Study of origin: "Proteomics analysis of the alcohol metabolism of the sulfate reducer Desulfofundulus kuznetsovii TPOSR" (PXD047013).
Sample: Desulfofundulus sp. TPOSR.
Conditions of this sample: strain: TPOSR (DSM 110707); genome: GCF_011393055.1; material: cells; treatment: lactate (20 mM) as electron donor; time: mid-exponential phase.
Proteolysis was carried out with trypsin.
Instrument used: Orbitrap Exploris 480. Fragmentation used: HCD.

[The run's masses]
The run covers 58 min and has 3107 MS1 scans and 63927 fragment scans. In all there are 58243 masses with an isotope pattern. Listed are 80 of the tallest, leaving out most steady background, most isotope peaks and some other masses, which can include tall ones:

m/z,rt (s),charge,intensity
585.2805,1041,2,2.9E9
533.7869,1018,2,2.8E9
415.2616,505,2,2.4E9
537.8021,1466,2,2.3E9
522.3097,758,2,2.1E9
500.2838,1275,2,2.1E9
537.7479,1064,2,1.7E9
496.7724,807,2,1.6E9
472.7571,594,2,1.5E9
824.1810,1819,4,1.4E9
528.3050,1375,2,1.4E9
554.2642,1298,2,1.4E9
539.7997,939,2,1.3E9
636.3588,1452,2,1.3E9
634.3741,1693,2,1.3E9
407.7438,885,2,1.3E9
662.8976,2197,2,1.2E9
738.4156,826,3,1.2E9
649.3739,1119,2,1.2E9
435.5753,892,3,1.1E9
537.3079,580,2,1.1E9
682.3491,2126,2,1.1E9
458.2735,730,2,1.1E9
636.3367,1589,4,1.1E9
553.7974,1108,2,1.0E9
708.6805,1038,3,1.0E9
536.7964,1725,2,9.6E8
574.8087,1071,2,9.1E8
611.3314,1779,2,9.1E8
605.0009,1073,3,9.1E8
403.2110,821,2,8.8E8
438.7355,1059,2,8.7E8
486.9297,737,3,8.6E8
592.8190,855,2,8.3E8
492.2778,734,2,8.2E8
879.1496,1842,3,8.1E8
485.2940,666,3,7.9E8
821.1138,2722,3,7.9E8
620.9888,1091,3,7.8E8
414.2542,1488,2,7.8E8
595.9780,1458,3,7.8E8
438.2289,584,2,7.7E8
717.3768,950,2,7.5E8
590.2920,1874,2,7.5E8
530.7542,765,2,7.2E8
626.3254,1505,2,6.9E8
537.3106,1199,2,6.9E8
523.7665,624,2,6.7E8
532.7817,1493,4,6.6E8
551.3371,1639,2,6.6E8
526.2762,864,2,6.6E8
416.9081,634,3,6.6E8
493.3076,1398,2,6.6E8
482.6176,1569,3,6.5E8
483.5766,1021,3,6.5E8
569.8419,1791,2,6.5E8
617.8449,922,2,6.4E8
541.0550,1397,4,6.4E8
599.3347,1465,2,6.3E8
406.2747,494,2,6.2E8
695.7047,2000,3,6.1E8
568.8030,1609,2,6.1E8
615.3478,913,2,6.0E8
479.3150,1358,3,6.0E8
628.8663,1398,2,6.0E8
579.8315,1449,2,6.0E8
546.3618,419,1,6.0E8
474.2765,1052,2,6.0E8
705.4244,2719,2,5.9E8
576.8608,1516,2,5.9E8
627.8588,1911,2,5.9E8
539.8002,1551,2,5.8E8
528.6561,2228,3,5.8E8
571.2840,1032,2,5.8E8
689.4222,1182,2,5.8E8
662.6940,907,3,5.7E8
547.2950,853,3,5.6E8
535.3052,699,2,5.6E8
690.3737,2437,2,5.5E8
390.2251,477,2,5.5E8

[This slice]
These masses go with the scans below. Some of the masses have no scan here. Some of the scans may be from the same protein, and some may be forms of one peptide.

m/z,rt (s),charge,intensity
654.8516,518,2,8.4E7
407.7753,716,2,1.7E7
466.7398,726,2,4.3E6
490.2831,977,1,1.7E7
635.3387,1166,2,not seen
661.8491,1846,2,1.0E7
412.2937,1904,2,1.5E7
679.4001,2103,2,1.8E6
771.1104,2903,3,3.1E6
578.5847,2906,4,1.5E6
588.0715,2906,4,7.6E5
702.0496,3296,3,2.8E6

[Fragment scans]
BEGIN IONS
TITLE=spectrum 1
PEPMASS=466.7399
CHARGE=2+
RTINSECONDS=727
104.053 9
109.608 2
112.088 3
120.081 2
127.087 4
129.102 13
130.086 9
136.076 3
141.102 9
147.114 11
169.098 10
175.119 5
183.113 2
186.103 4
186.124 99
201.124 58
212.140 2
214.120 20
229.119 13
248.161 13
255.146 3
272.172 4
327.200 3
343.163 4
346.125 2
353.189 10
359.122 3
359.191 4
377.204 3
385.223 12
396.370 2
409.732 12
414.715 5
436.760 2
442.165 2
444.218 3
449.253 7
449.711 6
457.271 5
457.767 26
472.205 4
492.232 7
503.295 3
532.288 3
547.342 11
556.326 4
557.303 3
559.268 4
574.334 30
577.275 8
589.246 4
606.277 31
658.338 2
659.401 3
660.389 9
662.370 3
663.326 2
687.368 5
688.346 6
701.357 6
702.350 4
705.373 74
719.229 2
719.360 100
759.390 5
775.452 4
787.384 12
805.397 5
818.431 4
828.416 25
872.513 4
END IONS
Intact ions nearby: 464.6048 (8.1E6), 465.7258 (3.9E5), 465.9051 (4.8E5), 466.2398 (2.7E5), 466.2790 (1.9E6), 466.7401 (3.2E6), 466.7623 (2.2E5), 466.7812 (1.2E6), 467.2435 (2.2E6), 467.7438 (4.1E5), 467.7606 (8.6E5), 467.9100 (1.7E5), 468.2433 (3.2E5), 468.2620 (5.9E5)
Peaks accounted for:
| m/z | ion |
|---|---|
| 147.114 | y1 |
| 248.161 | y2 |
| 377.204 | y3 |
| 492.232 | y4 |
| 606.277 | y5 |
| 719.360 | y6 |
| 818.431 | y7 |
| 214.120 | b2 |
| 129.102 | y1-H2O |
| 130.086 | y1-NH3 |
| 359.191 | y3-H2O |
| 589.246 | y5-NH3 |
| 186.124 | a2 |
| 343.163 | internal-LND |
| 346.125 | internal-DET |
| 359.122 | internal-NDE |
| 472.205 | internal-LNDE |
Call: NVLNDETK
Match confidence: 0.99
Lower-ranked matches: none close
Likely also present: RLDFKPR (2+, m/z 466.28): y1 175.119, y2 272.172, b3 385.223, b4 532.288, b5 660.389, y6 775.452

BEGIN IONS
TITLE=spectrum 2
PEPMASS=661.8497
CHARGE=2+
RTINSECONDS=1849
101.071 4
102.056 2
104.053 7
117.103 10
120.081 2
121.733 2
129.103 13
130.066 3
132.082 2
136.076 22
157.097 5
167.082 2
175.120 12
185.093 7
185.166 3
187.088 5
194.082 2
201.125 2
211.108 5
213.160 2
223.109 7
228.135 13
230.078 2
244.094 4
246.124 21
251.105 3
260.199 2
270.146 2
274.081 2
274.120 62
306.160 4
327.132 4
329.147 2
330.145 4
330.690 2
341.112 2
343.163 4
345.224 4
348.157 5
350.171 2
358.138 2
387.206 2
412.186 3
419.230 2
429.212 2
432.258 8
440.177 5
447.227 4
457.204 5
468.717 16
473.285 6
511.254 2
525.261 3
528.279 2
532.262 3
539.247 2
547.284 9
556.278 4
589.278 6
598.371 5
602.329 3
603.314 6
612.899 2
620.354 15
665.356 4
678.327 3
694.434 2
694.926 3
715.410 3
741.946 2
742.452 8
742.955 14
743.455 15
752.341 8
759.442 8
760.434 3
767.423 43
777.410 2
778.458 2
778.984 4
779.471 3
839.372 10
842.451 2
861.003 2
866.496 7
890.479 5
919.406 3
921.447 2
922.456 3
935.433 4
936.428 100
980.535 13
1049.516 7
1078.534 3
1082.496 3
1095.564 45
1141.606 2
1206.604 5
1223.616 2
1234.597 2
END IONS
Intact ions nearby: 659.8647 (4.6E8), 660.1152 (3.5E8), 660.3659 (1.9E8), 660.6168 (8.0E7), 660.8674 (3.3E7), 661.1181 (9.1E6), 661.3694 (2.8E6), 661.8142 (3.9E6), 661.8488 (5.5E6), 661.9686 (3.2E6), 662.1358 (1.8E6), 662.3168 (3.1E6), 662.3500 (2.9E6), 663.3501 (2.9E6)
Peaks accounted for:
| m/z | ion |
|---|---|
| 175.120 | y1 |
| 345.224 | y3 |
| 473.285 | y4 |
| 620.354 | y5 |
| 767.423 | y6 |
| 866.496 | y7 |
| 980.535 | y8 |
| 1095.564 | y9 |
| 1223.616 | y10 |
| 228.135 | b2 |
| 343.163 | b3 |
| 457.204 | b4 |
| 556.278 | b5 |
| 1049.516 | b9 |
| 1078.534 | y9-NH3 |
| 1206.604 | y10-NH3 |
| 211.108 | b2-NH3 |
| 440.177 | b4-NH3 |
| 539.247 | b5-NH3 |
| 429.212 | a4 |
| 528.279 | a5 |
| 329.147 | internal-DNV |
| 358.138 | internal-QDN |
| 101.071 | imm(Q) |
| 120.081 | imm(F) |
Call: VQDNVFFQAVR
Match confidence: 0.99
Lower-ranked matches: none close

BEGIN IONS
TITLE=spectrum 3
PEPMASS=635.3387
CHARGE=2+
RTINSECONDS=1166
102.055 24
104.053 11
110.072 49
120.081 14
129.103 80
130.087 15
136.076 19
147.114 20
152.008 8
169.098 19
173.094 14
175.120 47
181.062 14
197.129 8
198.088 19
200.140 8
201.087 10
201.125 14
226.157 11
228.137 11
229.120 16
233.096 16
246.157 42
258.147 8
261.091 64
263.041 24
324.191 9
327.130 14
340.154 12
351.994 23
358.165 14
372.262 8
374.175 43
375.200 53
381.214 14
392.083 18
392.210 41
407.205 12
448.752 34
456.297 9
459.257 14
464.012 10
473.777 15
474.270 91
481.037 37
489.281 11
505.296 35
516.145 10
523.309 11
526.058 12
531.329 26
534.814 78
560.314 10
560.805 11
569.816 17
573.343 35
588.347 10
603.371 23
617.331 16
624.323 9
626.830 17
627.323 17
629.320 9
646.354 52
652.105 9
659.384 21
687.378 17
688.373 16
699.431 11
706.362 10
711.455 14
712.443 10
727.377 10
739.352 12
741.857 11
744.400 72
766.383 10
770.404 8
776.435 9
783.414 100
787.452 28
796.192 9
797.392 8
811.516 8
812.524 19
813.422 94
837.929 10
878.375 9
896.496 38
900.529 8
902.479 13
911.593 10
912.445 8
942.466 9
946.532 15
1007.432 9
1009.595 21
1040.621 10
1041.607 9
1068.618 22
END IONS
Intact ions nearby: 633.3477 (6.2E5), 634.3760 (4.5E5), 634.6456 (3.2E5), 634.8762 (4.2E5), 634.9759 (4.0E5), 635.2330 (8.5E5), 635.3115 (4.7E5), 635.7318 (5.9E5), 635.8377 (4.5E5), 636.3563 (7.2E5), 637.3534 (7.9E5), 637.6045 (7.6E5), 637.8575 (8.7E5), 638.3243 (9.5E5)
Peaks accounted for:
| m/z | ion |
|---|---|
| 175.120 | y1 |
| 531.329 | y4 |
| 646.354 | y5 |
| 783.414 | y6 |
| 392.210 | y6 2+ |
| 896.496 | y7 |
| 448.752 | y7 2+ |
| 505.296 | y8 2+ |
| 569.816 | y9 2+ |
| 261.091 | b2 |
| 374.175 | b3 |
| 624.323 | b5 |
| 739.352 | b6 |
| 629.320 | y5-NH3 |
| 766.383 | y6-NH3 |
| 560.805 | y9-H2O 2+ |
| 233.096 | a2 |
| 626.830 | precursor-NH3 2+ |
| 102.055 | imm(E) |
| 104.053 | imm(M) |
| 110.072 | imm(H) |
Call: MELLHDVKER
Match confidence: 0.99
Lower-ranked matches: none close

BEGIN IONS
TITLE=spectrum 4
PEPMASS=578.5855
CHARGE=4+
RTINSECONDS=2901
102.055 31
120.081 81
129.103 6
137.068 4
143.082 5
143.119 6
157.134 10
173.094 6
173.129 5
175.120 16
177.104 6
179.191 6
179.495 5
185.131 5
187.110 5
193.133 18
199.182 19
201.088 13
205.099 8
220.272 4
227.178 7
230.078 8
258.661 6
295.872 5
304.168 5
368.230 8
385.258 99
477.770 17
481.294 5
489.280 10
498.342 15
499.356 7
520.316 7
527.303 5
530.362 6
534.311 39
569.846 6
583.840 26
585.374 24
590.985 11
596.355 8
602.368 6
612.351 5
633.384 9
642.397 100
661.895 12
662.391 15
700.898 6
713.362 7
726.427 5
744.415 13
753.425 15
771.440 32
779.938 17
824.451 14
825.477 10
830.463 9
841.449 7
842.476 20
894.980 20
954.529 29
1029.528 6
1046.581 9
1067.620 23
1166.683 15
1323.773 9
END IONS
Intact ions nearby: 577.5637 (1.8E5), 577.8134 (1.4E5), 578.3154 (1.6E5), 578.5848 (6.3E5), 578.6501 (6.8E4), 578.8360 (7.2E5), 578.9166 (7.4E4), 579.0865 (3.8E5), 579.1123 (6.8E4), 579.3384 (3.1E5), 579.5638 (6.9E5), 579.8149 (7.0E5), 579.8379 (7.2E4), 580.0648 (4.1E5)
Peaks accounted for:
| m/z | ion |
|---|---|
| 175.120 | y1 |
| 385.258 | y3 |
| 193.133 | y3 2+ |
| 498.342 | y4 |
| 585.374 | y5 |
| 642.397 | y6 |
| 771.440 | y7 |
| 842.476 | y8 |
| 1046.581 | y10 |
| 227.178 | b2 |
| 726.427 | b6 |
| 825.477 | b7 |
| 954.529 | b8 |
| 477.770 | b8 2+ |
| 1067.620 | b9 |
| 534.311 | b9 2+ |
| 1166.683 | b10 |
| 583.840 | b10 2+ |
| 633.384 | b11 2+ |
| 661.895 | b12 2+ |
| 368.230 | y3-NH3 |
| 753.425 | y7-H2O |
| 199.182 | a2 |
| 173.094 | internal-AE-CO |
| 177.104 | internal-GF-CO |
| 201.088 | internal-AE |
| 205.099 | internal-GF |
| 304.168 | internal-VGF |
| 102.055 | imm(E) |
| 120.081 | imm(F) |
| 662.391 | b12 2+ isotope |
Call: LLQNKEVELVVGFAEGSLPLR
Match confidence: 0.99
Lower-ranked matches: none close

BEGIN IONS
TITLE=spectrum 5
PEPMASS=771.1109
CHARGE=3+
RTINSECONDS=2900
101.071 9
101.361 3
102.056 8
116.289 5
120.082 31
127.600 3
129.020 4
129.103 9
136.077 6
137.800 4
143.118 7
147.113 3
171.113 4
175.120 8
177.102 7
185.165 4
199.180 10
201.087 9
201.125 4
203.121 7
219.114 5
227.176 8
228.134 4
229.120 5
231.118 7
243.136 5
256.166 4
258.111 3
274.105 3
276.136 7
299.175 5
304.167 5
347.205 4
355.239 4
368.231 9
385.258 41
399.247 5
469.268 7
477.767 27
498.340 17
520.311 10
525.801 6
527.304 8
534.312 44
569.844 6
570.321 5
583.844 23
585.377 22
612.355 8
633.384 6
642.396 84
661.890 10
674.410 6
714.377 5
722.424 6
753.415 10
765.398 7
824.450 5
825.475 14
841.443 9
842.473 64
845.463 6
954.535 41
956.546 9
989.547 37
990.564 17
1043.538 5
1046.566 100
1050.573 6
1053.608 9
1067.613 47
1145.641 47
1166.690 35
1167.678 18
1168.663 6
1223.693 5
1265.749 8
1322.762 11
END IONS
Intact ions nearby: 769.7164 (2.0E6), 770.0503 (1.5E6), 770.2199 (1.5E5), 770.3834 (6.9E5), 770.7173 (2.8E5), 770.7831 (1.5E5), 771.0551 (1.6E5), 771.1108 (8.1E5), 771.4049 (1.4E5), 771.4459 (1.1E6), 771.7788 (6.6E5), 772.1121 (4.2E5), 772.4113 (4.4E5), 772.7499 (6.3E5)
The same neutral mass as scan 4, at another charge and at about the same time. Shared peaks include that scan's b12 2+, y1, y3, y4, y5, y6, y8 and y10.
Peaks accounted for:
| m/z | ion |
|---|---|
| 175.120 | y1 |
| 385.258 | y3 |
| 498.340 | y4 |
| 585.377 | y5 |
| 642.396 | y6 |
| 842.473 | y8 |
| 989.547 | y9 |
| 1046.566 | y10 |
| 1145.641 | y11 |
| 227.176 | b2 |
| 355.239 | b3 |
| 825.475 | b7 |
| 954.535 | b8 |
| 477.767 | b8 2+ |
| 1067.613 | b9 |
| 534.312 | b9 2+ |
| 1166.690 | b10 |
| 583.844 | b10 2+ |
| 1265.749 | b11 |
| 633.384 | b11 2+ |
| 1322.762 | b12 |
| 661.890 | b12 2+ |
| 368.231 | y3-NH3 |
| 753.415 | y7-H2O |
| 1050.573 | b9-NH3 |
| 525.801 | b9-NH3 2+ |
| 199.180 | a2 |
| 201.087 | internal-AE |
| 201.125 | internal-SL |
| 219.114 | internal-FA |
| 229.120 | internal-EV |
| 243.136 | internal-EL |
| 256.166 | internal-VVG |
| 258.111 | internal-AEG |
| 274.105 | internal-EGS |
| 276.136 | internal-GFA |
| 304.167 | internal-VGF |
| 101.071 | imm(Q) |
| 102.056 | imm(E) |
| 120.082 | imm(F) |
Call: LLQNKEVELVVGFAEGSLPLR
Match confidence: 0.99
Lower-ranked matches: none close

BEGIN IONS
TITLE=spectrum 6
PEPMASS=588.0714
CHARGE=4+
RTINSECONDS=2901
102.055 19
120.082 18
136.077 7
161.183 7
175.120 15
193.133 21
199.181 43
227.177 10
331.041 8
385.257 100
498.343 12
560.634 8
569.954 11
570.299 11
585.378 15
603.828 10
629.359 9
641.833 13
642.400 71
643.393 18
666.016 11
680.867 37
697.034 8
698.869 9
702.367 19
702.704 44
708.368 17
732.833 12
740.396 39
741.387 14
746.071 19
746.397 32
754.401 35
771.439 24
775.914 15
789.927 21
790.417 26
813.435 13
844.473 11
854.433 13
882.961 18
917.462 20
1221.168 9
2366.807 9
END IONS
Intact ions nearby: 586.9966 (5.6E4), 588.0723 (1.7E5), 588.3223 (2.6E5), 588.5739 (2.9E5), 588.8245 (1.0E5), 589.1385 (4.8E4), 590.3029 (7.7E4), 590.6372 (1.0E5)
Compared with scan 4, the neutral mass is about 37.94 Da heavier. Recurring here: that scan's b2, y1, y3, y3 2+, y4, y5, y6 and y7. Shifted by that mass, divided by the ion's charge: that scan's b12 2+ to 680.867.
Peaks accounted for:
| m/z | ion |
|---|---|
| 175.120 | y1 |
| 385.257 | y3 |
| 193.133 | y3 2+ |
| 498.343 | y4 |
| 585.378 | y5 |
| 642.400 | y6 |
| 771.439 | y7 |
| 708.368 | y19 3+ |
| 746.071 | y20 3+ |
| 227.177 | b2 |
| 680.867 | b12 2+ |
| 754.401 | b13 2+ |
| 789.927 | b14 2+ |
| 854.433 | b15 2+ |
| 882.961 | b16 2+ |
| 917.462 | b17-H2O 2+ |
| 199.181 | a2 |
| 102.055 | imm(E) |
| 120.082 | imm(F) |
Call: LLQNKEVELVVGFAEGSLPLR and a calcium ion in place of two protons (+37.947 Da), position not fixed by the fragments
Match confidence: 0.90
Lower-ranked matches: none close

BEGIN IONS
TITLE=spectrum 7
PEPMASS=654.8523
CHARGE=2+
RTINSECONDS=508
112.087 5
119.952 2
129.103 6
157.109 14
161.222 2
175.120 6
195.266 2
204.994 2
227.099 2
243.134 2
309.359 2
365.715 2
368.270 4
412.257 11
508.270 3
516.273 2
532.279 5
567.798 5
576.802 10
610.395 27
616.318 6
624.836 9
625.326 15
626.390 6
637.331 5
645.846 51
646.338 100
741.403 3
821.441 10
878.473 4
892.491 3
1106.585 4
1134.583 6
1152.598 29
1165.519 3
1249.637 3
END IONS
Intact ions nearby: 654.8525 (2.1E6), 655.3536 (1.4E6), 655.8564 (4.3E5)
Peaks accounted for: no assignments
Call: no reliable match

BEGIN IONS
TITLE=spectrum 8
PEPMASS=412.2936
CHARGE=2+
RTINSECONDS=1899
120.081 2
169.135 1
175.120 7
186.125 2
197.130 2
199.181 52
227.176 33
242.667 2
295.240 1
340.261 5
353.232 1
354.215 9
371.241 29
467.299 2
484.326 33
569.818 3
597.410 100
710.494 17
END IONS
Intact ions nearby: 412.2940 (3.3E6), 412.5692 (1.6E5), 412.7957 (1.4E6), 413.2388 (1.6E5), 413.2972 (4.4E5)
Peaks accounted for:
| m/z | ion |
|---|---|
| 175.120 | y1 |
| 371.241 | y3 |
| 484.326 | y4 |
| 242.667 | y4 2+ |
| 597.410 | y5 |
| 710.494 | y6 |
| 227.176 | b2 |
| 340.261 | b3 |
| 353.232 | y3-H2O |
| 354.215 | y3-NH3 |
| 467.299 | y4-NH3 |
| 199.181 | a2 |
| 169.135 | internal-PV-CO |
| 197.130 | internal-PV |
Call: LLLLPVR
Match confidence: 0.99
Lower-ranked matches: none close

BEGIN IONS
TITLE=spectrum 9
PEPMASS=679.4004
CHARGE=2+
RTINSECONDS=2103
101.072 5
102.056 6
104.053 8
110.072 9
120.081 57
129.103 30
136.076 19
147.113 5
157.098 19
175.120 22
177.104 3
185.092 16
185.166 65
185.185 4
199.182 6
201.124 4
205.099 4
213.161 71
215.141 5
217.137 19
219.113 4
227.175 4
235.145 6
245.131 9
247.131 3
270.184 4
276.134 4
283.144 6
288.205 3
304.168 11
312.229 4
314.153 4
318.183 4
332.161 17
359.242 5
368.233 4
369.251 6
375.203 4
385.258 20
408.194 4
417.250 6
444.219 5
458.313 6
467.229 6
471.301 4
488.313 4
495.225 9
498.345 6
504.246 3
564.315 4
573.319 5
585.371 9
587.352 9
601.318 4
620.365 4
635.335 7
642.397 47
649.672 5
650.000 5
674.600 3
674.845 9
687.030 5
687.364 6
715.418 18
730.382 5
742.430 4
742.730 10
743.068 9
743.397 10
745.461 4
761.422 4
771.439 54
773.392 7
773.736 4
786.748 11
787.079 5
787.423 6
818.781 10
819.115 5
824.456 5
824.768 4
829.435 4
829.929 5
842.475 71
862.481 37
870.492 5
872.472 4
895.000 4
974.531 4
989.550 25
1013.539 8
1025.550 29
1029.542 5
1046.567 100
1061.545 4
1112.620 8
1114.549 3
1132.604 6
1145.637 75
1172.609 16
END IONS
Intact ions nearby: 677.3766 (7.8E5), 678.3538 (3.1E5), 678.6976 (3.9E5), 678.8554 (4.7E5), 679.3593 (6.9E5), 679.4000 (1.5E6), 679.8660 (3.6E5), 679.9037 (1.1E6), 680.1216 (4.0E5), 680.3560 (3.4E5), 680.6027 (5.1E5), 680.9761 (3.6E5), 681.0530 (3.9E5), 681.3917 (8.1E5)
Compared with scan 5, the neutral mass is about 953.52 Da lighter. Recurring here: that scan's y3, y4, y5, y6, y8, y9, y10 and y11. Shifted by that mass: that scan's b10 to 213.161 (b2 here), b11 to 312.229 (b3 here).
Peaks accounted for:
| m/z | ion |
|---|---|
| 175.120 | y1 |
| 288.205 | y2 |
| 385.258 | y3 |
| 498.345 | y4 |
| 585.371 | y5 |
| 642.397 | y6 |
| 771.439 | y7 |
| 842.475 | y8 |
| 989.550 | y9 |
| 1046.567 | y10 |
| 1145.637 | y11 |
| 573.319 | y11 2+ |
| 213.161 | b2 |
| 312.229 | b3 |
| 369.251 | b4 |
| 587.352 | b6 |
| 368.233 | y3-NH3 |
| 1029.542 | y10-NH3 |
| 564.315 | y11-H2O 2+ |
| 185.166 | a2 |
| 129.103 | internal-VG-CO |
| 157.098 | internal-VG |
| 177.104 | internal-GF-CO |
| 201.124 | internal-SL |
| 205.099 | internal-GF |
| 219.113 | internal-FA |
| 276.134 | internal-GFA |
| 304.168 | internal-VGF |
| 375.203 | internal-VGFA |
| 102.056 | imm(E) |
| 120.081 | imm(F) |
Call: LVVGFAEGSLPLR
Match confidence: 0.99
Lower-ranked matches: none close

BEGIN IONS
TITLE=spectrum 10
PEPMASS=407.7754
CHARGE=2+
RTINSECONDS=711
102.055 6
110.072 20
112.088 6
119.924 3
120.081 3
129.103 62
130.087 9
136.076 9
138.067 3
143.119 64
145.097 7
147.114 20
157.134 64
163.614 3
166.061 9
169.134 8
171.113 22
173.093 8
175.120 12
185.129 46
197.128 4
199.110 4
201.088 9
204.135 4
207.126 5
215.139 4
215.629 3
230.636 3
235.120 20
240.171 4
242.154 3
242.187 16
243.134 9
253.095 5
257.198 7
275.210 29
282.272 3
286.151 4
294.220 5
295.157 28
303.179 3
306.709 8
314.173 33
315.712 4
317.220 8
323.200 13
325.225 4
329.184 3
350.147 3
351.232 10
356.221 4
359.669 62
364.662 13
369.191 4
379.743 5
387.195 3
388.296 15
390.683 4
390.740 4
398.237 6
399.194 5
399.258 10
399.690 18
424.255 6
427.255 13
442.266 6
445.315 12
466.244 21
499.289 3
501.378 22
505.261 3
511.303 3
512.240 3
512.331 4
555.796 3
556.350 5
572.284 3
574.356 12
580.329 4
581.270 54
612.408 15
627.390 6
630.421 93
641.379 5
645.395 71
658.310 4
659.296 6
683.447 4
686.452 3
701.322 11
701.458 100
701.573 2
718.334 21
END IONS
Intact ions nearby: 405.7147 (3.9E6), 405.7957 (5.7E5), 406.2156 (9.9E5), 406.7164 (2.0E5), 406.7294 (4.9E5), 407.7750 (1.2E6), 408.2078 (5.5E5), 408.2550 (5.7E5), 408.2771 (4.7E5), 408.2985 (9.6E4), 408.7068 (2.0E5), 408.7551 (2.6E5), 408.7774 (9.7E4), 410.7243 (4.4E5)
Peaks accounted for:
| m/z | ion |
|---|---|
| 147.114 | y1 |
| 275.210 | y2 |
| 388.296 | y3 |
| 501.378 | y4 |
| 630.421 | y5 |
| 315.712 | y5 2+ |
| 701.458 | y6 |
| 351.232 | y6 2+ |
| 185.129 | b2 |
| 314.173 | b3 |
| 427.255 | b4 |
| 129.103 | y1-H2O |
| 130.087 | y1-NH3 |
| 257.198 | y2-H2O |
| 612.408 | y5-H2O |
| 306.709 | y5-H2O 2+ |
| 683.447 | y6-H2O |
| 157.134 | a2 |
| 399.258 | precursor-NH3 2+ |
| 356.221 | internal-EII |
| 102.055 | imm(E) |
Call: LAEIIKK
Match confidence: 0.99
Lower-ranked matches: none close

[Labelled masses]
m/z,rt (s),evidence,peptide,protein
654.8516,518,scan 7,unlabelled,-
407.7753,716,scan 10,LAEIIKK,rbfA
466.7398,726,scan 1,NVLNDETK,cmr4
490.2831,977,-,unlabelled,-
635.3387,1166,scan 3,MELLHDVKER,rbfA
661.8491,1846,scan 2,VQDNVFFQAVR,4Fe-4S dicluster domain-containing protein (A0A1M6DM77)
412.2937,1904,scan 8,LLLLPVR,cmr4
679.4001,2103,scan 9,LVVGFAEGSLPLR,4Fe-4S dicluster domain-containing protein (A0A1M6DM77)
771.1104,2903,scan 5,LLQNKEVELVVGFAEGSLPLR,4Fe-4S dicluster domain-containing protein (A0A1M6DM77)
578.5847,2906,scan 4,LLQNKEVELVVGFAEGSLPLR,4Fe-4S dicluster domain-containing protein (A0A1M6DM77)
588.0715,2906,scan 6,LLQNKEVELVVGFAEGSLPLR with a calcium ion in place of two protons (+37.947 Da) (unlocalised),4Fe-4S dicluster domain-containing protein (A0A1M6DM77)
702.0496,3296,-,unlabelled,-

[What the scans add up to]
- Scans 1 and 8: 2 peptides of Type III-B CRISPR module RAMP protein Cmr4 (cmr4, A0A6N7IV68, Desulfofundulus thermobenzoicus). These scans cover residues 84-90 and 201-208 of its 277 residues.
- Scans 2, 4, 5, 6 and 9: 3 peptides of 4Fe-4S dicluster domain-containing protein (SAMN02745219_00971, A0A1M6DM77, Desulfofundulus thermosubterraneus). These scans cover residues 15-35 and 240-250 of its 320 residues.
- Scans 3 and 10: 2 peptides of Ribosome-binding factor A (rbfA, A0A1M6B4Y1, Desulfofundulus thermosubterraneus). These scans cover residues 8-14 and 104-113 of its 119 residues.